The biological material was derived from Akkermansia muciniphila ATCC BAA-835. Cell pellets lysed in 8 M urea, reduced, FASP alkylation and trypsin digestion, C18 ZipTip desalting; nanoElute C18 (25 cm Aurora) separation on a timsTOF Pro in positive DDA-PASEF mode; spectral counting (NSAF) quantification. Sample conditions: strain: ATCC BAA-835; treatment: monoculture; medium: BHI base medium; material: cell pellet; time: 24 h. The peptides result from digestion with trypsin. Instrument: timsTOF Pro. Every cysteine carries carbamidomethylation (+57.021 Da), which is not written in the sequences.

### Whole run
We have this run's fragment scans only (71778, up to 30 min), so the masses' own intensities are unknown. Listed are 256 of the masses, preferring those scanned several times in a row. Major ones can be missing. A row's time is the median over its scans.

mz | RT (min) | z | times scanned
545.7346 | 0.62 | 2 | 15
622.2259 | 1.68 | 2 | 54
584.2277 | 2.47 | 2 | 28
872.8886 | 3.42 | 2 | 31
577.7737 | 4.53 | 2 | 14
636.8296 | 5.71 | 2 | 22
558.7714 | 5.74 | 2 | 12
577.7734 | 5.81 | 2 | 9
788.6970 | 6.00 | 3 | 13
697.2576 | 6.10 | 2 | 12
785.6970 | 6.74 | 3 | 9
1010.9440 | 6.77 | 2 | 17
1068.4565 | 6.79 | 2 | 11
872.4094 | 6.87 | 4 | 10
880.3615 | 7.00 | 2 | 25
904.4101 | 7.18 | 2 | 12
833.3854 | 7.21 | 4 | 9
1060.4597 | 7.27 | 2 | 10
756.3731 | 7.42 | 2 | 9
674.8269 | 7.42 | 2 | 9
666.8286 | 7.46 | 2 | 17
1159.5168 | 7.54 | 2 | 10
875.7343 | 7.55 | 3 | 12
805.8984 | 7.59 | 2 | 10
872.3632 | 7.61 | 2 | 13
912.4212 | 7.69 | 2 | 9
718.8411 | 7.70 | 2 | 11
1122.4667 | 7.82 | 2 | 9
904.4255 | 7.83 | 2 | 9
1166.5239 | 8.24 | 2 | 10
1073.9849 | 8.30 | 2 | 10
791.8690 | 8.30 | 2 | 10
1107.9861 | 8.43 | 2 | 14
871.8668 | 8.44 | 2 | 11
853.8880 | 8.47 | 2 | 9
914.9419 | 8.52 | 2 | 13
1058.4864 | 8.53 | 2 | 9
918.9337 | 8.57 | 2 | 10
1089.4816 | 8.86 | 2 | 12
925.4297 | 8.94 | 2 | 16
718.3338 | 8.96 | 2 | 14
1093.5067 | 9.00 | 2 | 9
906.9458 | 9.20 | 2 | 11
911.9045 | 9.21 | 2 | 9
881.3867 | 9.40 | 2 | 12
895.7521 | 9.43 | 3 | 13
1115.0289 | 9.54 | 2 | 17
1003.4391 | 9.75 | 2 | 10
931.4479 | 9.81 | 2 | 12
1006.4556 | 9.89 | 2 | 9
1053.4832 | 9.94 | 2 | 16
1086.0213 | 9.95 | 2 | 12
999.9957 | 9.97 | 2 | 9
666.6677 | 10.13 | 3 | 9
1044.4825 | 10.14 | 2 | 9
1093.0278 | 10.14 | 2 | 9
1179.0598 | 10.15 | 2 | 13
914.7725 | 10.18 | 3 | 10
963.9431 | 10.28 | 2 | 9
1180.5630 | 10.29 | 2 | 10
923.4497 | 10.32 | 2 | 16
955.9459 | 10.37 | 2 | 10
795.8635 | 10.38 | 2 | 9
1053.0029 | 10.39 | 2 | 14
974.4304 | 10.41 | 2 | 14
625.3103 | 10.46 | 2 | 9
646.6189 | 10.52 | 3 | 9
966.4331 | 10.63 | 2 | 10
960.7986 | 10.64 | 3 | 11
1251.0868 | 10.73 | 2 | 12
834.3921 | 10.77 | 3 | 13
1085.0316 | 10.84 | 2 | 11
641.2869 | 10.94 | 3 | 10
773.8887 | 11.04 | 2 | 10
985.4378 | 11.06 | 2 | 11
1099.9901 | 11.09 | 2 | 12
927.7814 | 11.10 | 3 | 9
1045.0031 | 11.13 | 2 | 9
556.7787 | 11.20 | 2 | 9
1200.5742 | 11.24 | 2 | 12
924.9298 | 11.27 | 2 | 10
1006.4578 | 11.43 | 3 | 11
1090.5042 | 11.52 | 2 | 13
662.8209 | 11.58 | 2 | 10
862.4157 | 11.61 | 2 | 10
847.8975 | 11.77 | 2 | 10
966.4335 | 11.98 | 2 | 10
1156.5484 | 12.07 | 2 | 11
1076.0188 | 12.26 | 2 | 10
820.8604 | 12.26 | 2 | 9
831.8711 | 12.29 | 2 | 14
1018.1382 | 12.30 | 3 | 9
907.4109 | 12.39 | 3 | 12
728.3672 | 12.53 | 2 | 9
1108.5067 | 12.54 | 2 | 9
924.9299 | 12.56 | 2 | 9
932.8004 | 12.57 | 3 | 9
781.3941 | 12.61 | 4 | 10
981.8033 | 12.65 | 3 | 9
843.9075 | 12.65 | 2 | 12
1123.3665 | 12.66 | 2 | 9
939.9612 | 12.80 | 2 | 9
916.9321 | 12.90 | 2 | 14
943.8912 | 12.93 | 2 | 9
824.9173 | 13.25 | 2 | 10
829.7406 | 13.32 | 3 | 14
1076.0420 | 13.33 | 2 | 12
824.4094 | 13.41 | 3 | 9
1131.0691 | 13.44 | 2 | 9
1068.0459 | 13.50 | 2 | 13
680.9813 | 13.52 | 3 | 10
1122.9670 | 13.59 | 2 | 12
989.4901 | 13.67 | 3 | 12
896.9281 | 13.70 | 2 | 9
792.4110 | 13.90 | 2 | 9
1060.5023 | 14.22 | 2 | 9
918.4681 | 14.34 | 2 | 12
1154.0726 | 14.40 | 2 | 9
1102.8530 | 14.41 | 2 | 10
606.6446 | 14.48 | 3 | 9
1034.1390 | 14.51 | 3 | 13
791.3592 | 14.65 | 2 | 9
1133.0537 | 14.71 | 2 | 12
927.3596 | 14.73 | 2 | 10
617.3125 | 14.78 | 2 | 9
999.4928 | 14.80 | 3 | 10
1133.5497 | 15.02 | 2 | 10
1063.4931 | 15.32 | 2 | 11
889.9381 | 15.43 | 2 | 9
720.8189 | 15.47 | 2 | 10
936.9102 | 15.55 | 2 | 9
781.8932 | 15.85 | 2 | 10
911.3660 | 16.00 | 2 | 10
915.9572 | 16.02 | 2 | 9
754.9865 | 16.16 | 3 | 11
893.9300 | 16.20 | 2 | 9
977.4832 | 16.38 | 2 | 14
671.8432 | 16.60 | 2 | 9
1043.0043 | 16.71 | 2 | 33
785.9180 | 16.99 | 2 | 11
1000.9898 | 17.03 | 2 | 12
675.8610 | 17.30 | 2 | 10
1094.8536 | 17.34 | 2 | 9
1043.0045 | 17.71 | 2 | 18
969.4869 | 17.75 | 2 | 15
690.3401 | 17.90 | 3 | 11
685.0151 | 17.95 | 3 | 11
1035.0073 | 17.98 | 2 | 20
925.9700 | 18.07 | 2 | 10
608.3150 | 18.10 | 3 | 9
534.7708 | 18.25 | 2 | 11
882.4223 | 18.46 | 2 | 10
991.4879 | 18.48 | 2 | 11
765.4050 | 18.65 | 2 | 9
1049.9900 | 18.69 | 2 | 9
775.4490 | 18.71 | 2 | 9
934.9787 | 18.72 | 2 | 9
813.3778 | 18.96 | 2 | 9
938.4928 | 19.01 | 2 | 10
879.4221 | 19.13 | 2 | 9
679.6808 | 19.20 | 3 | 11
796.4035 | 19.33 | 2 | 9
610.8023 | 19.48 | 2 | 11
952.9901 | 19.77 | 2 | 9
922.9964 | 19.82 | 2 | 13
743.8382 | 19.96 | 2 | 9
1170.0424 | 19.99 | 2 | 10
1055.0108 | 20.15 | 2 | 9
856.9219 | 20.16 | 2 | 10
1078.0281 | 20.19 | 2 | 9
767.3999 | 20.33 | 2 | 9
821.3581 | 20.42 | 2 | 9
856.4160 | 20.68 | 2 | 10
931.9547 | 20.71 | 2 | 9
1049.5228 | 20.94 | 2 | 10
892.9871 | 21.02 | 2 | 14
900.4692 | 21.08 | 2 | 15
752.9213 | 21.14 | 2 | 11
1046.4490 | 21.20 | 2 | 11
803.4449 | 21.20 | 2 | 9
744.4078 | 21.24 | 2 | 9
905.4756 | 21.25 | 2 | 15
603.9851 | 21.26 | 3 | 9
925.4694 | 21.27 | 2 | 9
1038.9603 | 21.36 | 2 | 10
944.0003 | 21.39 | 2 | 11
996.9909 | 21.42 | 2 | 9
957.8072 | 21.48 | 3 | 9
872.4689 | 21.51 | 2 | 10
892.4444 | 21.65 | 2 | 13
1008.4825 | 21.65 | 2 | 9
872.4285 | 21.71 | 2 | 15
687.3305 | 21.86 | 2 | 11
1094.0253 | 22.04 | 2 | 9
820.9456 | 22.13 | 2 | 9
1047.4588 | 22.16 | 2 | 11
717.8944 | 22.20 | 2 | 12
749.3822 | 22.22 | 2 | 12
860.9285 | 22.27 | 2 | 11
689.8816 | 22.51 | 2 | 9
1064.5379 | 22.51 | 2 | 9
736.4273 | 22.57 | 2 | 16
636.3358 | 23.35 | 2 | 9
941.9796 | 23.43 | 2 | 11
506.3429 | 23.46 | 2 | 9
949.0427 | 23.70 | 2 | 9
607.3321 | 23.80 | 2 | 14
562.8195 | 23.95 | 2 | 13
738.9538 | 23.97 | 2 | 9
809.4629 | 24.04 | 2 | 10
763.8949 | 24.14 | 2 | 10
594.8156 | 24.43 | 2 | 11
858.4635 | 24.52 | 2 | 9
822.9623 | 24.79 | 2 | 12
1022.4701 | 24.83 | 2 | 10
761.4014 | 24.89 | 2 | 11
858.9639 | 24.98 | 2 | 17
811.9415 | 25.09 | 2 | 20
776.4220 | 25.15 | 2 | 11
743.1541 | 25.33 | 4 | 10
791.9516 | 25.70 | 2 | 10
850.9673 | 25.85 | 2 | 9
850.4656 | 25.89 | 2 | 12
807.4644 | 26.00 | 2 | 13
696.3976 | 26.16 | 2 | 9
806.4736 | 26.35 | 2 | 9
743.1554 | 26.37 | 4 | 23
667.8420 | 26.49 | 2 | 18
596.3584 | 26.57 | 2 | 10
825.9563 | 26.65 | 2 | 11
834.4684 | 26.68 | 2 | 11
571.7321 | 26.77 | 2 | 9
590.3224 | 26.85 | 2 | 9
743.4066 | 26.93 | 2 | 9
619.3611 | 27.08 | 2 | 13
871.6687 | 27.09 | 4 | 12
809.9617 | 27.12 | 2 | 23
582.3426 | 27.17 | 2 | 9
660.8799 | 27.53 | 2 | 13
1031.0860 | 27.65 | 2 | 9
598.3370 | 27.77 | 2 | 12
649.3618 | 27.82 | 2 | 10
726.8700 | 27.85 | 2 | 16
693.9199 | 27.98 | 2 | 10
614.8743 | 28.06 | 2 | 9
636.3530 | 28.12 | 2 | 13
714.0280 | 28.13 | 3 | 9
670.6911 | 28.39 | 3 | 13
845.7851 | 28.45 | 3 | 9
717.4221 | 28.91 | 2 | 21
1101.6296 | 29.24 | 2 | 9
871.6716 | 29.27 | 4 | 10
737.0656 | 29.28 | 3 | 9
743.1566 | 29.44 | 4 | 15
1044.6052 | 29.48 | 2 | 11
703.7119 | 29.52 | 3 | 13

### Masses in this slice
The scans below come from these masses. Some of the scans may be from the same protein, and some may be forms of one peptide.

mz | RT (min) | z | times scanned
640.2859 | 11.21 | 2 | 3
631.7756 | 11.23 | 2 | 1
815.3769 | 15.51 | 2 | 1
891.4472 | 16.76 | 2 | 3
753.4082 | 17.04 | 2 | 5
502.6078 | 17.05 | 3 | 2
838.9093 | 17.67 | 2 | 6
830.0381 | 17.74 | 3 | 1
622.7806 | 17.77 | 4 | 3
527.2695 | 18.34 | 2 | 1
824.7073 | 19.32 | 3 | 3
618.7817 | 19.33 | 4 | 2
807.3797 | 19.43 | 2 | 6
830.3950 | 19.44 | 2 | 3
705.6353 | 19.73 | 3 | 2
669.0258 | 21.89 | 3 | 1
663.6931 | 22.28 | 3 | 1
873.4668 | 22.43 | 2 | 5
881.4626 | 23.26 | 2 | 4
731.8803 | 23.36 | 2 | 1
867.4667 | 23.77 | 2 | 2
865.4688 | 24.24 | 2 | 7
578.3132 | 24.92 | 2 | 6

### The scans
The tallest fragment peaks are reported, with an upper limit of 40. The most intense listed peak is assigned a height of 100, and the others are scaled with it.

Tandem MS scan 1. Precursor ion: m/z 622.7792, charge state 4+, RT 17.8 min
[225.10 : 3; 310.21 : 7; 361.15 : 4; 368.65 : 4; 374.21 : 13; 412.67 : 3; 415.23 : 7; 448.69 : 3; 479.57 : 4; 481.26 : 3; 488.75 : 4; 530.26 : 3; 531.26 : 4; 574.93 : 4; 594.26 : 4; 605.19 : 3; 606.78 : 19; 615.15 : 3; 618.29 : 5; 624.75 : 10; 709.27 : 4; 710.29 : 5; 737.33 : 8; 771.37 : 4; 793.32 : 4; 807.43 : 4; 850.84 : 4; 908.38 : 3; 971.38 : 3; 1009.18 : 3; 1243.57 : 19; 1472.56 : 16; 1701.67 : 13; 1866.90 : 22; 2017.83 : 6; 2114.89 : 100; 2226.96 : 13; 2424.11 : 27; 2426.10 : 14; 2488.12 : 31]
Peak assignments:
mz,ion
310.21,b3-64
374.21,b3
415.23,internal LPGF
530.26,internal PGFID
594.26,y5
606.78,parent-64^4
618.29,parent-18^4
624.75,y12^2
709.27,y6
793.32,y15^2
850.84,y16^2
1472.56,y14
2017.83,y19
2114.89,y20
Best hit: M[Oxidation]LLPGFIDIHSHGAGGCDTCDAK
Match probability: 90%
Runners-up: none
From: N-acetylglucosamine-6-phosphate deacetylase (Amuc_0948, B2UQP5)

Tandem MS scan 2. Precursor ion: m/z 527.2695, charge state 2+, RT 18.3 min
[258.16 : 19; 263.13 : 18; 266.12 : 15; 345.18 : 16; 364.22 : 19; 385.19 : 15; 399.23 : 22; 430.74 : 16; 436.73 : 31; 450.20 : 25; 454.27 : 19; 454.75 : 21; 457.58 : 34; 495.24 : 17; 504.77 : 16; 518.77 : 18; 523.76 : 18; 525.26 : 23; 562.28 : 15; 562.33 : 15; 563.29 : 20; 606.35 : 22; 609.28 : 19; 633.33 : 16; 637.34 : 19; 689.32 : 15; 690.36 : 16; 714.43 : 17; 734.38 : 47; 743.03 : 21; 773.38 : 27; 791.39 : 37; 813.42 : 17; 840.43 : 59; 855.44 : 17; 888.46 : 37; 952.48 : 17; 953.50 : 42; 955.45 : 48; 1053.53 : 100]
Peak assignments:
mz,ion
263.13,y2
518.77,parent-17^2
562.28,y5
734.38,b7
773.38,b8-18
791.39,b8
855.44,y8
888.46,b9
952.48,y9
1053.53,parent
Best hit: TPGVHLEGPF
Match probability: 99%
Runners-up: none
From: N-acetylglucosamine-6-phosphate deacetylase (Amuc_0948, B2UQP5)

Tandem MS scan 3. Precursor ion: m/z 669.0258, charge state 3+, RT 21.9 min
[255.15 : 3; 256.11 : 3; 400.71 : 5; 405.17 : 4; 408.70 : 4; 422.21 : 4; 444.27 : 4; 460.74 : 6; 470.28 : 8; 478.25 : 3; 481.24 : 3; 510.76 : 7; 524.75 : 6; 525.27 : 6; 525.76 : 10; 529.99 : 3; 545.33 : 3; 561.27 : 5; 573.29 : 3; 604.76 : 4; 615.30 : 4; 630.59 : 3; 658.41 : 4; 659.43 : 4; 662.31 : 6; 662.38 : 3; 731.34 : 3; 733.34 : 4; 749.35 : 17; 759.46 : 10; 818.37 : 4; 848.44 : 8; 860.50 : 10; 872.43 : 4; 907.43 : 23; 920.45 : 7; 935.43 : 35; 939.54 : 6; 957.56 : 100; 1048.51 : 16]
Peak assignments:
mz,ion
405.17,b3
470.28,y9-18^2
524.75,b9^2
545.33,y5
561.27,b5
573.29,b10^2
615.30,b11-17^2
658.41,y6
662.31,b6
731.34,b7-18
749.35,b7
759.46,y7
860.50,y8
872.43,b16-18^2
907.43,a8
935.43,b8
939.54,y9-18
957.56,y9
1048.51,b9
Best hit: M[Oxidation]KEGVTSWLPTTLTLSPK
Match probability: 99%
Runners-up: none
From: N-acetylglucosamine-6-phosphate deacetylase (Amuc_0948, B2UQP5)

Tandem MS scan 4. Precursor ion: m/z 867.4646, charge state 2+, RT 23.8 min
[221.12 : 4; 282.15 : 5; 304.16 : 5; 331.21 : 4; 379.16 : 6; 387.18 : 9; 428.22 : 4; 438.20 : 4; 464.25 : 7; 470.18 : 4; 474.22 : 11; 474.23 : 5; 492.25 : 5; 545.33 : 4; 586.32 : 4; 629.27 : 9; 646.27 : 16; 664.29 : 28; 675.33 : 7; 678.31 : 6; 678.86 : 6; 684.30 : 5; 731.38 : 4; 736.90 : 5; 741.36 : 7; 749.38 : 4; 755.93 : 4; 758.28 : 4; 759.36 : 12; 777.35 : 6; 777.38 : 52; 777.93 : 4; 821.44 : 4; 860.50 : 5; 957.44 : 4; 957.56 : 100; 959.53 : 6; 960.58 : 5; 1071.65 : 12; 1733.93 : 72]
Peak assignments:
mz,ion
304.16,internal W[Trp->Kynurenin]L
387.18,b4
474.22,b5
545.33,y5
646.27,b6-18
664.29,b6
749.38,a7
759.36,b7-18
777.38,b7
860.50,y8
957.56,y9
1733.93,parent
Best hit: EGVTSW[Trp->Kynurenin]LPTTLTLSPK
Match probability: 40%
Runners-up: none
From: N-acetylglucosamine-6-phosphate deacetylase (Amuc_0948, B2UQP5), if the peptide is right

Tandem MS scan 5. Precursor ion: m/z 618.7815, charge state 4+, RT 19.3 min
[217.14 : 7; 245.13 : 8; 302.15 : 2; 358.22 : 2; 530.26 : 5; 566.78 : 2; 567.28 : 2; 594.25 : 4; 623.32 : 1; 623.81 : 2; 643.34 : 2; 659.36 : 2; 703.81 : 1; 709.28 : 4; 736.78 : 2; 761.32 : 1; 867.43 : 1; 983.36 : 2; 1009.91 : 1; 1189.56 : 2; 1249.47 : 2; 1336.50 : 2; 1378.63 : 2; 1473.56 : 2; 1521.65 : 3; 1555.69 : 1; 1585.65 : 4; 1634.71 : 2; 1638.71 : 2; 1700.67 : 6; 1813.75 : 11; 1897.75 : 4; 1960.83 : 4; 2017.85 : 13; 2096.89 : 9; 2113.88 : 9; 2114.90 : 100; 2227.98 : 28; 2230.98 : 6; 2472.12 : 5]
Compared with scan 1, the neutral mass is about 15.99 Da lighter. Recurring here: that scan's y5, y6, y19 and y20. Moved by the same mass: scan 1's b3 to 358.22.
Peak assignments:
mz,ion
217.14,a2
245.13,b2
302.15,internal PGF
358.22,b3
530.26,internal PGFID
594.25,y5
643.34,internal PGFIDI
659.36,b6
709.28,y6
736.78,y14^2
983.36,y9
1585.65,y15
1700.67,y16
1813.75,y17
1960.83,y18
2017.85,y19
2096.89,y20-18
2114.90,y20
2227.98,y21
2472.12,parent
Best hit: MLLPGFIDIHSHGAGGCDTCDAK
Match probability: 99%
Runners-up: none
From: N-acetylglucosamine-6-phosphate deacetylase (Amuc_0948, B2UQP5)

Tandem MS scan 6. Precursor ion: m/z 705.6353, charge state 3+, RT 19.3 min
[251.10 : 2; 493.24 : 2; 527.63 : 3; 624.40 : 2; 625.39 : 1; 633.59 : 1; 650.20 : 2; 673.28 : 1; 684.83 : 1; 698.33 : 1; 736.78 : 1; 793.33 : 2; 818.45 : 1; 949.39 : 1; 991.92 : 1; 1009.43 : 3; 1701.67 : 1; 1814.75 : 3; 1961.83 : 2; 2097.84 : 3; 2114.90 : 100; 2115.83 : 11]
Peak assignments:
mz,ion
736.78,y14^2
793.33,y15^2
949.39,b18^2
1009.43,y19^2
2114.90,parent
Best hit: PGFIDIHSHGAGGCDTCDAK
Match probability: 60%
Runners-up: none
From: N-acetylglucosamine-6-phosphate deacetylase (Amuc_0948, B2UQP5), if the peptide is right

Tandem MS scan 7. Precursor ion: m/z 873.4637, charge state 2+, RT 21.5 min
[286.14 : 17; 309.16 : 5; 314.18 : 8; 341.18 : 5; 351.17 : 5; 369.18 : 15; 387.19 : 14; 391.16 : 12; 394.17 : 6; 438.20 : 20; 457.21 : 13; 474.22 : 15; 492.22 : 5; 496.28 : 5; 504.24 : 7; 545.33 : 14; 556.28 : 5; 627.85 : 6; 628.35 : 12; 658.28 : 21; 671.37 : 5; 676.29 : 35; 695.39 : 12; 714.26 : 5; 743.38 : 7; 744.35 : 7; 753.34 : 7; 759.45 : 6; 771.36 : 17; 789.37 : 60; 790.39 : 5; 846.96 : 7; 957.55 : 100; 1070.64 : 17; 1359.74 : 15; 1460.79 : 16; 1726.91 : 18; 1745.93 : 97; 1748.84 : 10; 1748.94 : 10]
Peak assignments:
mz,ion
286.14,b3
369.18,b4-18
387.19,b4
474.22,b5
504.24,internal TSW[Oxidation]L
545.33,y5
627.85,y11-18^2
628.35,y11-17^2
658.28,b6-18
671.37,y12-18^2
676.29,b6
759.45,y7
771.36,b7-18
789.37,b7
957.55,y9
1070.64,y10
1359.74,y12
1460.79,y13
1745.93,parent
Best hit: EGVTSW[Oxidation]LPTTLTLSPK
Match probability: 40%
Runners-up: none
From: N-acetylglucosamine-6-phosphate deacetylase (Amuc_0948, B2UQP5), if the peptide is right

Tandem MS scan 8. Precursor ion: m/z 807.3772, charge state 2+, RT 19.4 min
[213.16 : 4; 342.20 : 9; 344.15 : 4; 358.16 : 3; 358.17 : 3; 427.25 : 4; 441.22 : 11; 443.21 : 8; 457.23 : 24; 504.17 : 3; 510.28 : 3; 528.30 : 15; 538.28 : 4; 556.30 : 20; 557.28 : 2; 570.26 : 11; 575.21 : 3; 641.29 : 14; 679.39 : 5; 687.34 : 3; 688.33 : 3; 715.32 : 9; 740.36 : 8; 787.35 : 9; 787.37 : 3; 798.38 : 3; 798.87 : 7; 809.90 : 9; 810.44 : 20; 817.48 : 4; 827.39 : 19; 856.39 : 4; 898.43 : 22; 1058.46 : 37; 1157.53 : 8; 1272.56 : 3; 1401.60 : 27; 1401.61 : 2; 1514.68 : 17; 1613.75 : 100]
Peak assignments:
mz,ion
213.16,b2
342.20,b3
344.15,internal EDV
358.16,internal LED
441.22,y3
457.23,b4
504.17,internal EDVC
528.30,a5
538.28,b5-18
556.30,b5
570.26,y4
641.29,y5
740.36,y6
787.37,b7
798.38,parent-18^2
798.87,parent-17^2
827.39,y7
856.39,b8-18
898.43,y8
1058.46,y9
1157.53,y10
1272.56,y11
1401.60,y12
1514.68,y13
1613.75,parent
Best hit: VLEDVCASVAEYMK
Match probability: 99%
Runners-up: none
From: N-acetylglucosamine-6-phosphate deacetylase (Amuc_0948, B2UQP5)

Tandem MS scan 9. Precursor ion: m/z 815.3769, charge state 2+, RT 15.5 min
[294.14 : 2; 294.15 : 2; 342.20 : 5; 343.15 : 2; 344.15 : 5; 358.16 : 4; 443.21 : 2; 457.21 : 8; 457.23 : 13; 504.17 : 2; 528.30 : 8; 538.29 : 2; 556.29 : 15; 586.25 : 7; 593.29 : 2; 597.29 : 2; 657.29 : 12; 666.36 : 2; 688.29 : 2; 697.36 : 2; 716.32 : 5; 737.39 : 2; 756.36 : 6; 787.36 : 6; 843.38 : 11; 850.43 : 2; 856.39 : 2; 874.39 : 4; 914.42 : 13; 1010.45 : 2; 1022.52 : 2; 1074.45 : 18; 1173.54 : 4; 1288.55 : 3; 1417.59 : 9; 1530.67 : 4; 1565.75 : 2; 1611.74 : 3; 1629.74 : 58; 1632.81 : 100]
Relative to scan 8, the neutral mass is about 16.00 Da heavier. Shared peaks include that scan's b3, b4, b5 and b7. Shifted by that mass: that scan's y3 to 457.21, y4 to 586.25, y5 to 657.29, y6 to 756.36, y7 to 843.38.
Peak assignments:
mz,ion
294.15,y2
342.20,b3
344.15,internal EDV
358.16,internal LED
457.21,y3
457.23,b4
504.17,internal EDVC
528.30,a5
538.29,b5-18
556.29,b5
586.25,y4
593.29,y5-64
657.29,y5
716.32,b6
756.36,y6
787.36,b7
843.38,y7
856.39,b8-18
874.39,b8
914.42,y8
1010.45,y9-64
1074.45,y9
1173.54,b11
1288.55,y11
1417.59,y12
1530.67,y13
1629.74,parent
Best hit: VLEDVCASVAEYM[Oxidation]K
Match probability: 99%
Runners-up: none
From: N-acetylglucosamine-6-phosphate deacetylase (Amuc_0948, B2UQP5)

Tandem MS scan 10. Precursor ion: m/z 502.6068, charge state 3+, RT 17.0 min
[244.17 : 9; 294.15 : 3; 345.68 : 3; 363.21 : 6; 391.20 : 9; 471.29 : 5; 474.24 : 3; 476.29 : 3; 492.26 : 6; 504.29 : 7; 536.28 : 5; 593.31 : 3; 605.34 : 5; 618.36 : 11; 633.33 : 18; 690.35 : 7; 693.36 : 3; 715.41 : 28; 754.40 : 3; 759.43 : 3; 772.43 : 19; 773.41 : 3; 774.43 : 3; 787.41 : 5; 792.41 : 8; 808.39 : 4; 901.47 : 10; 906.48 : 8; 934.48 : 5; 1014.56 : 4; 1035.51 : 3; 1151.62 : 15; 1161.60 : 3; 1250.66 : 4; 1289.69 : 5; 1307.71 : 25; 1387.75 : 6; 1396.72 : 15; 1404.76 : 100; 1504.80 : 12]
Compared with scan 2, this peptide measures about 452.27 Da heavier. Moved by the same mass: scan 2's y2 to 715.41 (y6 here), y5 to 1014.56 (y9 here), y8 to 1307.71 (y12 here), y9 to 1404.76 (y13 here).
Peak assignments:
mz,ion
244.17,y2
391.20,internal PGVH
471.29,y4
474.24,b5-18
492.26,b5
504.29,internal PGVHL
605.34,b6
618.36,y5
633.33,internal PGVHLE
715.41,y6
772.43,y7
901.47,y8
1014.56,y9
1035.51,b10
1151.62,y10
1289.69,y12-18
1307.71,y12
1404.76,y13
Best hit: TPGVHLEGPFINPK
Match probability: 99%
Runners-up: none
From: N-acetylglucosamine-6-phosphate deacetylase (Amuc_0948, B2UQP5)

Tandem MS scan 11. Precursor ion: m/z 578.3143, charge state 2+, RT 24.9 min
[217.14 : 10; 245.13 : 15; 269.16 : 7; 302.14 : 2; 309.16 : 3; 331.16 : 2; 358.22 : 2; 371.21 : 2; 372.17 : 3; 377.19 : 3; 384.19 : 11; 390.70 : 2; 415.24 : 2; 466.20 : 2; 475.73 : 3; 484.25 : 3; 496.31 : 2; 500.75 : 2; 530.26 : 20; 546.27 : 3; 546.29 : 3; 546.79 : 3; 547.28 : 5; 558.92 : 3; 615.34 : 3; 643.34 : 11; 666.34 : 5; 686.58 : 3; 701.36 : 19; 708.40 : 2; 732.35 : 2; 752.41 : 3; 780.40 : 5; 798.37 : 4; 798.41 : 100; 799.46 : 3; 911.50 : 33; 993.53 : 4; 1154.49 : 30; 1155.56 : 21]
Against scan 5, this peptide measures about 1316.48 Da lighter. The peaks in common include that scan's b2 and b3. Shifted by that mass: scan 5's y15 to 269.16 (y2 here), y16 to 384.19 (y3 here), y19 to 701.36 (y6 here), y20 to 798.41 (y7 here), y21 to 911.50 (y8 here).
Peak assignments:
mz,ion
217.14,a2
245.13,b2
269.16,y2
358.22,b3
384.19,y3
415.24,internal LPGF
530.26,internal PGFID
701.36,y6
780.40,y7-18
798.41,y7
911.50,y8
Best hit: MLLPGFIDIH
Match probability: 99%
Runners-up: none
From: N-acetylglucosamine-6-phosphate deacetylase (Amuc_0948, B2UQP5)

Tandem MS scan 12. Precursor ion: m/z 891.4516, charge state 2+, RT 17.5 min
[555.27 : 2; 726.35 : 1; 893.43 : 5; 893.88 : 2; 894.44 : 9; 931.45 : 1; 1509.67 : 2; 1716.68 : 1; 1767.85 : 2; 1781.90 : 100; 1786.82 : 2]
Peak assignments: none made
Best hit: unidentified

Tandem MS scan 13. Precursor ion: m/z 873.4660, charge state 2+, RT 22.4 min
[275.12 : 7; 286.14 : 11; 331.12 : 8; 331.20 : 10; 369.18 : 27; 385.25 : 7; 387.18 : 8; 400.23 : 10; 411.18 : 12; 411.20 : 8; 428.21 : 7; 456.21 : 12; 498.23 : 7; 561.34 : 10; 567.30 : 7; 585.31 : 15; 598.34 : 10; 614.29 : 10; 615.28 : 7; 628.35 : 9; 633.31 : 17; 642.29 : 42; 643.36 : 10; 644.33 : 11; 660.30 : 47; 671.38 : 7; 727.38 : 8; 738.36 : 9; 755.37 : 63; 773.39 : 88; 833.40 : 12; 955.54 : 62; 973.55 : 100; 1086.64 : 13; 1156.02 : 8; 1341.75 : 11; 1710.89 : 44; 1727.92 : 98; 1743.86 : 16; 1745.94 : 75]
Peak assignments:
mz,ion
286.14,b3
331.20,y3
369.18,b4-18
387.18,b4
456.21,b5-18
628.35,y11-17^2
642.29,b6-18
643.36,internal P[Oxidation]TTLTL
660.30,b6
671.38,y12-18^2
755.37,b7-18
773.39,b7
955.54,y9-18
973.55,y9
1086.64,y10
1341.75,y12-18
Best hit: EGVTSWLP[Oxidation]TTLTLSPK
Match probability: 30%
Runners-up: none
From: N-acetylglucosamine-6-phosphate deacetylase (Amuc_0948, B2UQP5), if the peptide is right

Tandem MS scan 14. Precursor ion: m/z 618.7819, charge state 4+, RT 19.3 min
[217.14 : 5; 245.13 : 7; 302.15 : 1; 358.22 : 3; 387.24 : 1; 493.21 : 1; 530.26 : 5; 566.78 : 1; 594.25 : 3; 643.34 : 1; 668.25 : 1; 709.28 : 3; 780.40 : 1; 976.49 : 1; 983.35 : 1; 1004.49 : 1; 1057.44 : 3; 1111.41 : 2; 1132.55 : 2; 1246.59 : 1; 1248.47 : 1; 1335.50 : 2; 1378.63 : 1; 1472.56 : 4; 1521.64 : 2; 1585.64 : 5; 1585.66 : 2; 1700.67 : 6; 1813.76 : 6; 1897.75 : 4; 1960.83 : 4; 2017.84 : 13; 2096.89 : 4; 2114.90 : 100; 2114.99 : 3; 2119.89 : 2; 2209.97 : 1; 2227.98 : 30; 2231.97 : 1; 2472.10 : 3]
Same precursor as scan 5 and at about the same time. Shared peaks include scan 5's y9, y15, y16, y17, y18, y19, y20 and y21.
Peak assignments:
mz,ion
217.14,a2
245.13,b2
302.15,internal PGF
358.22,b3
493.21,y4
530.26,internal PGFID
594.25,y5
643.34,internal PGFIDI
668.25,y13^2
709.28,y6
983.35,y9
1111.41,y11
1248.47,y12
1335.50,y13
1472.56,y14
1585.64,y15
1700.67,y16
1813.76,y17
1960.83,y18
2017.84,y19
2096.89,y20-18
2114.90,y20
2209.97,y21-18
2227.98,y21
2472.10,parent
Best hit: MLLPGFIDIHSHGAGGCDTCDAK
Match probability: 99%
Runners-up: none
From: N-acetylglucosamine-6-phosphate deacetylase (Amuc_0948, B2UQP5)

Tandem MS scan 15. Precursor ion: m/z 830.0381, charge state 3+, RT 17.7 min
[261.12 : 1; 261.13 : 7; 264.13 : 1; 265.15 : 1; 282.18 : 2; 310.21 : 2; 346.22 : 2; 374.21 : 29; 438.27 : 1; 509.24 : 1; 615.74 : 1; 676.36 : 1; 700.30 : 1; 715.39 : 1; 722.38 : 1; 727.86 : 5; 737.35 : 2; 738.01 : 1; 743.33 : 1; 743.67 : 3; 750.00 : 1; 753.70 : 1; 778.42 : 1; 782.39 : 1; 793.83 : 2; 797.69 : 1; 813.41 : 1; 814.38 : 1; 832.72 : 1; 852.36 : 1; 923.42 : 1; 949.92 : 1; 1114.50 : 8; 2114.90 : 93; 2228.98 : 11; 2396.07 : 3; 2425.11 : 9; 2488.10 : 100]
Against scan 14, this peptide measures about 15.99 Da heavier. Recurring here: scan 14's y20. Shifted by that mass: that scan's b2 to 261.13, b3 to 374.21.
Peak assignments:
mz,ion
261.13,b2
310.21,b3-64
346.22,a3
374.21,b3
615.74,y12-18^2
743.33,y21^3
743.67,y21^3 13C
1114.50,y21^2
2114.90,y20
2488.10,parent
Best hit: M[Oxidation]LLPGFIDIHSHGAGGCDTCDAK
Match probability: 60%
Runners-up: none
From: N-acetylglucosamine-6-phosphate deacetylase (Amuc_0948, B2UQP5), if the peptide is right

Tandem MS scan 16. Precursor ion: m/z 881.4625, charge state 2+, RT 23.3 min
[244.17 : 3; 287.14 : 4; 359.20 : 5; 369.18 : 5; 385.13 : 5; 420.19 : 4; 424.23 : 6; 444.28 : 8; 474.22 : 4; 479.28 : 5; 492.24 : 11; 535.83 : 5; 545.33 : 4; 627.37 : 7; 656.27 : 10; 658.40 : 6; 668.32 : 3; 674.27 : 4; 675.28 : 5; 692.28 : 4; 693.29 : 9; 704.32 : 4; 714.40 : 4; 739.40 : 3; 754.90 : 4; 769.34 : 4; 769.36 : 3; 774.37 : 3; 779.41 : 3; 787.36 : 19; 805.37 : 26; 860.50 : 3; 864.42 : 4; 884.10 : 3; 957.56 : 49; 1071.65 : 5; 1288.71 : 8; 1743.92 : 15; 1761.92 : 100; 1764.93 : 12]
Relative to scan 3, this peptide measures about 243.15 Da lighter. The peaks in common include scan 3's y5, y6, y8 and y9. Shifted by that mass: that scan's b8 to 692.28 (b6 here), b9 to 805.37 (b7 here).
Peak assignments:
mz,ion
244.17,y2
369.18,b4-18
444.28,y4
474.22,b5
479.28,y9^2
535.83,y10^2
545.33,y5
627.37,internal PTTLTL
658.40,y6
674.27,b6-18
692.28,b6
787.36,b7-18
805.37,b7
860.50,y8
957.56,y9
1288.71,y11
1761.92,parent
Best hit: EGVTSW[Dioxidation]LPTTLTLSPK
Match probability: 90%
Runners-up: none
From: N-acetylglucosamine-6-phosphate deacetylase (Amuc_0948, B2UQP5)

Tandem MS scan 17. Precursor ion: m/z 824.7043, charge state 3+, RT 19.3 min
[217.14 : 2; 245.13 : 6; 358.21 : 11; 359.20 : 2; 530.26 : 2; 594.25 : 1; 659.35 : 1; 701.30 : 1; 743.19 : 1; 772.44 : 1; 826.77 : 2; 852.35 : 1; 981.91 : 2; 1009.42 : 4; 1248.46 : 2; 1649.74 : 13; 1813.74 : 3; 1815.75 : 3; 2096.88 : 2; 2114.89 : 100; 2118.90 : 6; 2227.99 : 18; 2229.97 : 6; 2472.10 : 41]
The same neutral mass as scan 5, in a different charge state and at about the same time. The peaks in common include scan 5's b2, b3, b6, y5, y17, y20 and y21.
Peak assignments:
mz,ion
217.14,a2
245.13,b2
358.21,b3
530.26,internal PGFID
594.25,y5
659.35,b6
772.44,b7
1009.42,y19^2
1248.46,y12
1813.74,y17
2096.88,y20-18
2114.89,y20
2227.99,y21
2472.10,parent
Best hit: MLLPGFIDIHSHGAGGCDTCDAK
Match probability: 90%
Runners-up: none
From: N-acetylglucosamine-6-phosphate deacetylase (Amuc_0948, B2UQP5)

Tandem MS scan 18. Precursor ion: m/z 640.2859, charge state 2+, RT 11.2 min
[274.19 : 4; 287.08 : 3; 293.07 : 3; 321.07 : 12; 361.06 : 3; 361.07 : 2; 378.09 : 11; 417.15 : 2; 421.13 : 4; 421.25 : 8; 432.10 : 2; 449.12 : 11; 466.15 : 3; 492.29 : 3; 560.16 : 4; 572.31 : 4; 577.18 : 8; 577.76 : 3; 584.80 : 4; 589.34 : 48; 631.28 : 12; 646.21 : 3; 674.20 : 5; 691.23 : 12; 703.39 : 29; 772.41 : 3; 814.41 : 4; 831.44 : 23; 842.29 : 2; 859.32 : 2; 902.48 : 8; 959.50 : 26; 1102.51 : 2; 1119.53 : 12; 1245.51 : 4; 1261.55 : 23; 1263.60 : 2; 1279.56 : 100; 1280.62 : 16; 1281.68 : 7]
Peak assignments:
mz,ion
274.19,y2
293.07,a2
321.07,b2
378.09,b3
417.15,internal CGAQ
421.13,a4
421.25,y3
449.12,b4
492.29,y4
560.16,b5-17
572.31,y5-17
577.18,b5
589.34,y5
631.28,parent-18^2
674.20,b6-17
691.23,b6
703.39,y6
814.41,y7-17
831.44,y7
842.29,b8-17
859.32,b8
902.48,y8
959.50,y9
1102.51,y10-17
1119.53,y10
1279.56,parent
Best hit: CCGAQNPAFVR
Match probability: 99%
Runners-up: none
From: N-acetylglucosamine-6-phosphate deacetylase (Amuc_0948, B2UQP5)

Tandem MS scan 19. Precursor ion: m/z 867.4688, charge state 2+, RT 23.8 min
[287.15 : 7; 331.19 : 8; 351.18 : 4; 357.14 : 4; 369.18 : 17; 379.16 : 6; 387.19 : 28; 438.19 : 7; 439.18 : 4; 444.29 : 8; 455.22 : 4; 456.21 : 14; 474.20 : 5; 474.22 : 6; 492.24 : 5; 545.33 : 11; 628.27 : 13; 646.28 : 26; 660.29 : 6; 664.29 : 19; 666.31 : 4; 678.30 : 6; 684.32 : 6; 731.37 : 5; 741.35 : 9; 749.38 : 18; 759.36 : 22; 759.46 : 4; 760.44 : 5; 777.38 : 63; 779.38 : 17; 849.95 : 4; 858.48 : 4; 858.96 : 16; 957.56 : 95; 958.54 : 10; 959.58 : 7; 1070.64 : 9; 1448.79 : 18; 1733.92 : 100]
Relative to scan 16, this peptide measures about 27.99 Da lighter. The peaks in common include scan 16's b5, y4, y5 and y9. Shifted by that mass: that scan's b6 to 664.29, b7 to 777.38.
Peak assignments:
mz,ion
331.19,y3
369.18,b4-18
379.16,internal TSW[Trp->Kynurenin]
387.19,b4
444.29,y4
456.21,b5-18
474.22,b5
492.24,internal TSW[Trp->Kynurenin]L
545.33,y5
646.28,b6-18
664.29,b6
749.38,a7
759.36,b7-18
759.46,y7
777.38,b7
858.96,parent-17^2
957.56,y9
1070.64,y10
1448.79,y13
1733.92,parent
Best hit: EGVTSW[Trp->Kynurenin]LPTTLTLSPK
Match probability: 90%
Runners-up: none
From: N-acetylglucosamine-6-phosphate deacetylase (Amuc_0948, B2UQP5)

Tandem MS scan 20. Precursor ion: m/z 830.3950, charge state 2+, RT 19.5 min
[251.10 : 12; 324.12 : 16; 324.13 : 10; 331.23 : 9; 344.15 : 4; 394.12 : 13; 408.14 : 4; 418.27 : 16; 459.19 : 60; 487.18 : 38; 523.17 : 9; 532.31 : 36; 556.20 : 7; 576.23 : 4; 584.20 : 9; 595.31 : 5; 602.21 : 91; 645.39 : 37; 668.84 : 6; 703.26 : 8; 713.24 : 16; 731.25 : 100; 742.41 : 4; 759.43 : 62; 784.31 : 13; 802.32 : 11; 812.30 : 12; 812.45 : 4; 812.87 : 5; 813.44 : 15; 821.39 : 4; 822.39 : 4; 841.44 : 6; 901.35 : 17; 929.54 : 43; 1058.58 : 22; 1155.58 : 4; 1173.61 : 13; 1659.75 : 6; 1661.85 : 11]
Peak assignments:
mz,ion
324.12,b3
331.23,y3
394.12,internal DYD
408.14,internal YDE
418.27,y4
459.19,a4
487.18,b4
523.17,internal DYDE
532.31,y5
584.20,b5-18
602.21,b5
645.39,y6
668.84,y12^2
703.26,a6
713.24,b6-18
731.25,b6
742.41,y7-17
759.43,y7
812.30,b7-18
812.45,y8-18
813.44,y8-17
821.39,parent-18^2
901.35,b8
929.54,y9
1058.58,y10
1173.61,y11
Best hit: [Gln->pyro-Glu]-QPDYDEVANLNSIAK
Match probability: 99%
Runners-up: none
From: N-acetylglucosamine-6-phosphate deacetylase (Amuc_0948, B2UQP5)

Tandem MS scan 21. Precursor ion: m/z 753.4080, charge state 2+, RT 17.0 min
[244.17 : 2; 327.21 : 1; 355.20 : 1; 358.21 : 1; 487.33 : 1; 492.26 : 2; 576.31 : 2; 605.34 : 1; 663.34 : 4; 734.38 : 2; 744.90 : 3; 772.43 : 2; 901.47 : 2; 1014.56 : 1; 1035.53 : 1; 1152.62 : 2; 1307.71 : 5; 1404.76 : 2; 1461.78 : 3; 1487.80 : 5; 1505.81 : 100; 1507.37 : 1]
The same neutral mass as scan 10, in a different charge state and at about the same time. Shared peaks include scan 10's b6, b10, y2, y7, y8, y9, y12 and y13.
Peak assignments:
mz,ion
244.17,y2
355.20,b4
358.21,y3
492.26,b5
576.31,y10^2
605.34,b6
734.38,b7
744.90,parent-17^2
772.43,y7
901.47,y8
1014.56,y9
1035.53,b10
1307.71,y12
1404.76,y13
1505.81,parent
Best hit: TPGVHLEGPFINPK
Match probability: 99%
Runners-up: none
From: N-acetylglucosamine-6-phosphate deacetylase (Amuc_0948, B2UQP5)

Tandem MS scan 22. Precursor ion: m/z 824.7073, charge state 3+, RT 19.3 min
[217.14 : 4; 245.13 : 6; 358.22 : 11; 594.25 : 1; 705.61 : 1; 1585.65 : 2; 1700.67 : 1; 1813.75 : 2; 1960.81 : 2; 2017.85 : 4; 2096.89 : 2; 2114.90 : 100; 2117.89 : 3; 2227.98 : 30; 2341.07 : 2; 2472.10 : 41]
The same neutral mass as scan 14, at another charge and at about the same time. Shared peaks include that scan's y5, y15, y16, y17, y18, y19, y20 and y21.
Peak assignments:
mz,ion
217.14,a2
245.13,b2
358.22,b3
594.25,y5
1585.65,y15
1700.67,y16
1813.75,y17
1960.81,y18
2017.85,y19
2096.89,y20-18
2114.90,y20
2227.98,y21
2341.07,y22
2472.10,parent
Best hit: MLLPGFIDIHSHGAGGCDTCDAK
Match probability: 90%
Runners-up: none
From: N-acetylglucosamine-6-phosphate deacetylase (Amuc_0948, B2UQP5)

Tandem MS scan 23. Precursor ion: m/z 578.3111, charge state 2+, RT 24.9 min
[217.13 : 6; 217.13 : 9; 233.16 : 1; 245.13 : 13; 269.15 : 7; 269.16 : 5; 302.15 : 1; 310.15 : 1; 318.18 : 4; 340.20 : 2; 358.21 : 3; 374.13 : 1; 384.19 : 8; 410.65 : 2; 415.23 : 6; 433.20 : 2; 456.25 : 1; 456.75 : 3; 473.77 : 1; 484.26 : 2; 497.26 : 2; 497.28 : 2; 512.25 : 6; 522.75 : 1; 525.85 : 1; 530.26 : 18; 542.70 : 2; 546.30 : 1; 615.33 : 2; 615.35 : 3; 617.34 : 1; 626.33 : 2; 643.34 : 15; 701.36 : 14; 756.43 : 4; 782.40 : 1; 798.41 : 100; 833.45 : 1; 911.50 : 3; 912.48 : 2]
The same precursor as scan 11 and at about the same time. The peaks in common include that scan's b2, b3, y2, y3, y6, y7 and y8.
Peak assignments:
mz,ion
217.13,a2
245.13,b2
269.16,y2
302.15,internal PGF
318.18,internal GFI
340.20,b3-18
358.21,b3
384.19,y3
415.23,internal LPGF
456.25,y8^2
497.28,y4
530.26,internal PGFID
626.33,y5-18
701.36,y6
798.41,y7
911.50,y8
Best hit: MLLPGFIDIH
Match probability: 99%
Runners-up: none
From: N-acetylglucosamine-6-phosphate deacetylase (Amuc_0948, B2UQP5)

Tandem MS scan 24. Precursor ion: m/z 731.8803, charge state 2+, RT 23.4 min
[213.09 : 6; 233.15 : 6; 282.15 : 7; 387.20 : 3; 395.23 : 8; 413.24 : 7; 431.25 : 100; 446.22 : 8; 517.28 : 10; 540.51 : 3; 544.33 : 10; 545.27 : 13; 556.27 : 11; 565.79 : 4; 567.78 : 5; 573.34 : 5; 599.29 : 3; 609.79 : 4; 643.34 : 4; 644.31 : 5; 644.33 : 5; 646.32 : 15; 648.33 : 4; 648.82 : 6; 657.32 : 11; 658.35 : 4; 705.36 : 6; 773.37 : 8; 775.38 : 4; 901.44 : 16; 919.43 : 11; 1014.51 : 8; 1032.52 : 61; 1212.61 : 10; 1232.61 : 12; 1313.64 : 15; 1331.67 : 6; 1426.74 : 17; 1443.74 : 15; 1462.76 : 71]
Peak assignments:
mz,ion
233.15,y2
387.20,internal SWL
413.24,y4-18
431.25,y4
517.28,a5
544.33,y5
545.27,b5
556.27,b10-18^2
646.32,b6
657.32,b12-18^2
901.44,b8-18
919.43,b8
1014.51,b9-18
1032.52,b9
1212.61,b11-18
1313.64,b12-18
1331.67,b12
1462.76,parent
Best hit: MKEGVTSWLPTTL
Match probability: 99%
Runners-up: none
From: N-acetylglucosamine-6-phosphate deacetylase (Amuc_0948, B2UQP5)

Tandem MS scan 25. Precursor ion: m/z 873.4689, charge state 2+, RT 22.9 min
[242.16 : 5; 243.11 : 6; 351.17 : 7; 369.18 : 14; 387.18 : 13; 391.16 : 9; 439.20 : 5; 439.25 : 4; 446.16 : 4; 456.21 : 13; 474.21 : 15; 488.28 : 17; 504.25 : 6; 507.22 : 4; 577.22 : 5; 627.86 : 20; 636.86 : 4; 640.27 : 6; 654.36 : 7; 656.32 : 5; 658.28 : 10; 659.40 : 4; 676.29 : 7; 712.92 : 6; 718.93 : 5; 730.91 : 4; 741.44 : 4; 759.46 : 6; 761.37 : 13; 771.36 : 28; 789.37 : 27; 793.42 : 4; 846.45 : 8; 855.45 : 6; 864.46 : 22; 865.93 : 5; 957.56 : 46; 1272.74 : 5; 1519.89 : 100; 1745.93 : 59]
Peak assignments:
mz,ion
369.18,b4-18
387.18,b4
391.16,internal TSW[Oxidation]
456.21,b5-18
474.21,b5
627.86,y11-18^2
636.86,y11^2
658.28,b6-18
676.29,b6
730.91,y13^2
741.44,y7-18
759.46,y7
761.37,a7
771.36,b7-18
789.37,b7
864.46,parent-18^2
957.56,y9
1272.74,y11
1745.93,parent
Best hit: EGVTSW[Oxidation]LPTTLTLSPK
Match probability: 40%
Runners-up: none
From: N-acetylglucosamine-6-phosphate deacetylase (Amuc_0948, B2UQP5), if the peptide is right

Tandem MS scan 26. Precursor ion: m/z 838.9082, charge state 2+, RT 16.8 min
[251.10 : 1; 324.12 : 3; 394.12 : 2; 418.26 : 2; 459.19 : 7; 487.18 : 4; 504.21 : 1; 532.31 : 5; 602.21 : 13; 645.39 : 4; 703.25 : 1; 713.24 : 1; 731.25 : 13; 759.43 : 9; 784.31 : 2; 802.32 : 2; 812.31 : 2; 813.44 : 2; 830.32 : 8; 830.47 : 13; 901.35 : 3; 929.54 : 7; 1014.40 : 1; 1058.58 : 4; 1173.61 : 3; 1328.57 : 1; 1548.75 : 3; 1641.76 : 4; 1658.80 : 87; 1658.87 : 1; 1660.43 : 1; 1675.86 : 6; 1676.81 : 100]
Against scan 20, the neutral mass is about 17.03 Da heavier. The peaks in common include that scan's y4, y5, y6, y7, y9, y10 and y11. Moved by the same mass: scan 20's b4 to 504.21.
Peak assignments:
mz,ion
324.12,b3-17
394.12,internal DYD
418.26,y4
487.18,b4-17
504.21,b4
532.31,y5
602.21,b5-17
645.39,y6
731.25,b6-17
759.43,y7
813.44,y8-17
830.32,b7-17
830.47,y8
901.35,b8-17
929.54,y9
1014.40,b9-18
1058.58,y10
1173.61,y11
1328.57,b12-18
1548.75,y14
1676.81,parent
Best hit: QPDYDEVANLNSIAK
Match probability: 99%
Runners-up: none
From: N-acetylglucosamine-6-phosphate deacetylase (Amuc_0948, B2UQP5)

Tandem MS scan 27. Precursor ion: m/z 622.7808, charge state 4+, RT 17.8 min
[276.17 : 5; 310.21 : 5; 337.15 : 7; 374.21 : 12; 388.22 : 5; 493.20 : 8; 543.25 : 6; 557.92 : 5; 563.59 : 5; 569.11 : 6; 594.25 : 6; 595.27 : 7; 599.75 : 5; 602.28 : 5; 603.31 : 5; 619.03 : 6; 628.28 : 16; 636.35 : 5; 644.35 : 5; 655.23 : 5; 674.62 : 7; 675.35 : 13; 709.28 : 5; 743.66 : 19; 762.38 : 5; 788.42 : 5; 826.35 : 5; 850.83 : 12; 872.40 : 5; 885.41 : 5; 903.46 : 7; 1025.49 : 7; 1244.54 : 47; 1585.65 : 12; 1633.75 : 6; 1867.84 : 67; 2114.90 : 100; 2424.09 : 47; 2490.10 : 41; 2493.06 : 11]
Same precursor as scan 1 and at about the same time. The peaks in common include that scan's b3, y5, y6, y16^2 and y20.
Peak assignments:
mz,ion
374.21,b3
493.20,y4
594.25,y5
675.35,b6
709.28,y6
850.83,y16^2
903.46,b8
1244.54,parent^2
1585.65,y15
2114.90,y20
Best hit: M[Oxidation]LLPGFIDIHSHGAGGCDTCDAK
Match probability: 90%
Runners-up: none
From: N-acetylglucosamine-6-phosphate deacetylase (Amuc_0948, B2UQP5)

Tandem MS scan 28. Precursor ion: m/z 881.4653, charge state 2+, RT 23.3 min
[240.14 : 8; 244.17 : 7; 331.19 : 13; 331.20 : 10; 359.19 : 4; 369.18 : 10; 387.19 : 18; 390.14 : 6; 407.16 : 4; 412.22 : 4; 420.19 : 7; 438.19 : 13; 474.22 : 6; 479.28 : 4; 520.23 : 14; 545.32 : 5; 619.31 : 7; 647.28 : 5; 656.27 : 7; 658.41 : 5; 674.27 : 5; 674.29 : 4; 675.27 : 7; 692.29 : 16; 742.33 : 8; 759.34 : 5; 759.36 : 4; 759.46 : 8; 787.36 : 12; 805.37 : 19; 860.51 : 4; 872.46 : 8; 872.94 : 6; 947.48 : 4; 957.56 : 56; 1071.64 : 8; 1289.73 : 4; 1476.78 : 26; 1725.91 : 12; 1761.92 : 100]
Same precursor as scan 16 and at about the same time. Shared peaks include that scan's b6, b7, y2, y5, y6, y8, y9 and y9^2.
Peak assignments:
mz,ion
244.17,y2
331.20,y3
359.19,a4
369.18,b4-18
387.19,b4
474.22,b5
479.28,y9^2
545.32,y5
658.41,y6
674.29,b6-18
692.29,b6
759.46,y7
787.36,b7-18
805.37,b7
860.51,y8
872.46,parent-18^2
872.94,parent-17^2
957.56,y9
1476.78,y13
1761.92,parent
Best hit: EGVTSW[Dioxidation]LPTTLTLSPK
Match probability: 90%
Runners-up: none
From: N-acetylglucosamine-6-phosphate deacetylase (Amuc_0948, B2UQP5)

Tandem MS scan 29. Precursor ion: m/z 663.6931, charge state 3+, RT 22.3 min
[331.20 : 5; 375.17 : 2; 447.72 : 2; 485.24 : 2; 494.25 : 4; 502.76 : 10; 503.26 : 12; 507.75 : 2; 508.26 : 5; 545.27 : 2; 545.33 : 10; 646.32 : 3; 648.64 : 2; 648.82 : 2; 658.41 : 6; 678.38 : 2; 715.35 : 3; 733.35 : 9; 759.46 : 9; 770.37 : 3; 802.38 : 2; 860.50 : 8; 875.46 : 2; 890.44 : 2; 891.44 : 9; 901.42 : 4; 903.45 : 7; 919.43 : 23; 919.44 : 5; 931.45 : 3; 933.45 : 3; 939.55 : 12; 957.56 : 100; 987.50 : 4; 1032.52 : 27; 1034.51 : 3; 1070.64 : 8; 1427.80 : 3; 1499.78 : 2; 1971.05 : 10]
Compared with scan 3, this peptide measures about 16.00 Da lighter. The peaks in common include scan 3's y5, y6, y7, y8 and y9. Shifted by that mass: scan 3's b5 to 545.27, b6 to 646.32, b7 to 733.35, b8 to 919.44, b9 to 1032.52.
Peak assignments:
mz,ion
331.20,y3
507.75,b9-18^2
545.27,b5
545.33,y5
646.32,b6
658.41,y6
715.35,b7-18
733.35,b7
759.46,y7
860.50,y8
891.44,a8
901.42,b8-18
919.44,b8
939.55,y9-18
957.56,y9
1032.52,b9
1070.64,y10
Best hit: MKEGVTSWLPTTLTLSPK
Match probability: 99%
Runners-up: none
From: N-acetylglucosamine-6-phosphate deacetylase (Amuc_0948, B2UQP5)

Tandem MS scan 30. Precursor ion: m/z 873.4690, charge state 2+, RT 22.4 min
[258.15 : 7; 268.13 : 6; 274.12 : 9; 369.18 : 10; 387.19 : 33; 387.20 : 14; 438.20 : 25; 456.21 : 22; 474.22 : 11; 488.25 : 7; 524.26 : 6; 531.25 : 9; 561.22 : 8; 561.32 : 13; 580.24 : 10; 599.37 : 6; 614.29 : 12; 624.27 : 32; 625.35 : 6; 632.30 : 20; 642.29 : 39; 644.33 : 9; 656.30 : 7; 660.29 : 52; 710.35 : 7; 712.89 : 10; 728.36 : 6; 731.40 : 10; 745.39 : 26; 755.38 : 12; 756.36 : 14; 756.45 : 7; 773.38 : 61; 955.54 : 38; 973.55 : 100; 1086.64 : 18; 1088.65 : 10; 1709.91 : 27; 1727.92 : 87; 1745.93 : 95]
Peak assignments:
mz,ion
258.15,a3
268.13,b3-18
274.12,internal SW
369.18,b4-18
387.19,b4
387.20,internal SWL
456.21,b5-18
474.22,b5
488.25,internal TSWL
561.32,y5
632.30,a6
642.29,b6-18
660.29,b6
745.39,a7
755.38,b7-18
773.38,b7
955.54,y9-18
973.55,y9
1086.64,y10
1745.93,parent
Best hit: EGVTSWLPTTLTLSP[Oxidation]K
Match probability: 30%
Runners-up: none
From: N-acetylglucosamine-6-phosphate deacetylase (Amuc_0948, B2UQP5), if the peptide is right

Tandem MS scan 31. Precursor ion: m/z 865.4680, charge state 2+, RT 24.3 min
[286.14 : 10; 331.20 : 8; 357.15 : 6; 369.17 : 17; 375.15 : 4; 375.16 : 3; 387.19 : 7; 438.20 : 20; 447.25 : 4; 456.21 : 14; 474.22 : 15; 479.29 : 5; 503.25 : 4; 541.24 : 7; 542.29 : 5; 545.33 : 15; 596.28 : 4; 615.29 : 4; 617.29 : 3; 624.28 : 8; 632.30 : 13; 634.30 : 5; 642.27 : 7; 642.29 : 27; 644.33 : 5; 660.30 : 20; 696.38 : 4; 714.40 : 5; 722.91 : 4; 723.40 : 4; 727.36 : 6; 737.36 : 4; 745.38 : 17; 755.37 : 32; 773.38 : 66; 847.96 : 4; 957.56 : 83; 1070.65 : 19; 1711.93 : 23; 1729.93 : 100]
Against scan 19, the neutral mass is about 4.00 Da lighter. Shared peaks include that scan's b4, b5, y3, y5, y9 and y10. Moved by the same mass: that scan's b6 to 660.30, b7 to 773.38.
Peak assignments:
mz,ion
286.14,b3
331.20,y3
369.17,b4-18
387.19,b4
456.21,b5-18
474.22,b5
479.29,y9^2
545.33,y5
632.30,a6
642.29,b6-18
660.30,b6
745.38,a7
755.37,b7-18
773.38,b7
957.56,y9
1070.65,y10
1729.93,parent
Best hit: EGVTSWLPTTLTLSPK
Match probability: 90%
Runners-up: none
From: N-acetylglucosamine-6-phosphate deacetylase (Amuc_0948, B2UQP5)

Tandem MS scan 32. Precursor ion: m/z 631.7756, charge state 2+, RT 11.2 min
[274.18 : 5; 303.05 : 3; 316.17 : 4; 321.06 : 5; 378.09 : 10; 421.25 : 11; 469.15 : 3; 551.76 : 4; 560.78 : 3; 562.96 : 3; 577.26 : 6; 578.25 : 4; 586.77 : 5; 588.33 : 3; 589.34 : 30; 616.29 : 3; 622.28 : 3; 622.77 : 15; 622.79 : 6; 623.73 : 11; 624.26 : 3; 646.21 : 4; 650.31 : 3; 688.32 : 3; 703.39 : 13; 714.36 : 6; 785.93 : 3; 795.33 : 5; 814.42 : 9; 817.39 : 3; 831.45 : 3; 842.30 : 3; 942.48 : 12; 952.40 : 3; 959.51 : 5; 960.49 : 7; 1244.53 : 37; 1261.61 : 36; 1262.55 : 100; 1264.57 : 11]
Compared with scan 18, the neutral mass is about 17.02 Da lighter. The peaks in common include scan 18's b2, b3, y3, y5 and y6. Moved by the same mass: scan 18's b8 to 842.30, y7 to 814.42, y9 to 942.48.
Peak assignments:
mz,ion
316.17,internal PAF
321.06,b2
378.09,b3
421.25,y3
551.76,y10^2
589.34,y5
622.77,parent-18^2
703.39,y6
814.42,y7
842.30,b8
942.48,y9
Best hit: CCGAQ[Ammonia-loss]NPAFVR
Match probability: 60%
Runners-up: none
From: N-acetylglucosamine-6-phosphate deacetylase (Amuc_0948, B2UQP5), if the peptide is right

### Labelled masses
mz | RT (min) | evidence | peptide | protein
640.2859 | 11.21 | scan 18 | CCGAQNPAFVR | N-acetylglucosamine-6-phosphate deacetylase (B2UQP5)
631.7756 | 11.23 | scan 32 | CCGAQ[Ammonia-loss]NPAFVR (uncertain) | N-acetylglucosamine-6-phosphate deacetylase (B2UQP5), if the peptide is right
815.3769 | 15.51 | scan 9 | VLEDVCASVAEYM[Oxidation]K | N-acetylglucosamine-6-phosphate deacetylase (B2UQP5)
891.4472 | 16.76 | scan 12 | not assigned | -
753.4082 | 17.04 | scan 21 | TPGVHLEGPFINPK | N-acetylglucosamine-6-phosphate deacetylase (B2UQP5)
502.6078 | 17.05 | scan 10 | TPGVHLEGPFINPK | N-acetylglucosamine-6-phosphate deacetylase (B2UQP5)
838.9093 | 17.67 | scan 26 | QPDYDEVANLNSIAK | N-acetylglucosamine-6-phosphate deacetylase (B2UQP5)
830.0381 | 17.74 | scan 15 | M[Oxidation]LLPGFIDIHSHGAGGCDTCDAK (uncertain) | N-acetylglucosamine-6-phosphate deacetylase (B2UQP5), if the peptide is right
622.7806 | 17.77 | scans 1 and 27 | M[Oxidation]LLPGFIDIHSHGAGGCDTCDAK | N-acetylglucosamine-6-phosphate deacetylase (B2UQP5)
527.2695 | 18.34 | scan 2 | TPGVHLEGPF | N-acetylglucosamine-6-phosphate deacetylase (B2UQP5)
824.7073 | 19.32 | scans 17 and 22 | MLLPGFIDIHSHGAGGCDTCDAK | N-acetylglucosamine-6-phosphate deacetylase (B2UQP5)
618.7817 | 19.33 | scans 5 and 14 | MLLPGFIDIHSHGAGGCDTCDAK | N-acetylglucosamine-6-phosphate deacetylase (B2UQP5)
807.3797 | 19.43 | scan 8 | VLEDVCASVAEYMK | N-acetylglucosamine-6-phosphate deacetylase (B2UQP5)
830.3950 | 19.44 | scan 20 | [Gln->pyro-Glu]-QPDYDEVANLNSIAK | N-acetylglucosamine-6-phosphate deacetylase (B2UQP5)
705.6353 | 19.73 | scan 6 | PGFIDIHSHGAGGCDTCDAK (uncertain) | N-acetylglucosamine-6-phosphate deacetylase (B2UQP5), if the peptide is right
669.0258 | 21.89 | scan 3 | M[Oxidation]KEGVTSWLPTTLTLSPK | N-acetylglucosamine-6-phosphate deacetylase (B2UQP5)
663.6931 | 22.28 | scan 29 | MKEGVTSWLPTTLTLSPK | N-acetylglucosamine-6-phosphate deacetylase (B2UQP5)
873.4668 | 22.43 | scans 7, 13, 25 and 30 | EGVTSW[Oxidation]LPTTLTLSPK (only a guess) | N-acetylglucosamine-6-phosphate deacetylase (B2UQP5), if the peptide is right
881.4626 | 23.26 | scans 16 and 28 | EGVTSW[Dioxidation]LPTTLTLSPK | N-acetylglucosamine-6-phosphate deacetylase (B2UQP5)
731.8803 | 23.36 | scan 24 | MKEGVTSWLPTTL | N-acetylglucosamine-6-phosphate deacetylase (B2UQP5)
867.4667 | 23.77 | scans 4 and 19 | EGVTSW[Trp->Kynurenin]LPTTLTLSPK | N-acetylglucosamine-6-phosphate deacetylase (B2UQP5)
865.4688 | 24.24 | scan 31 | EGVTSWLPTTLTLSPK | N-acetylglucosamine-6-phosphate deacetylase (B2UQP5)
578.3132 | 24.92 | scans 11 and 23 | MLLPGFIDIH | N-acetylglucosamine-6-phosphate deacetylase (B2UQP5)

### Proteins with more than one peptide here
- Scans 1, 2, 3, 5, 8, 9, 10, 11, 14, 16, 17, 18, 19, 20, 21, 22, 23, 24, 26, 27, 28, 29 and 31: 10 peptides of N-acetylglucosamine-6-phosphate deacetylase (Amuc_0948, B2UQP5). These scans cover residues 52-74, 86-117 and 124-163 of its 382 residues. Scans 4, 6, 7, 13, 15, 25, 30 and 32 may belong here too.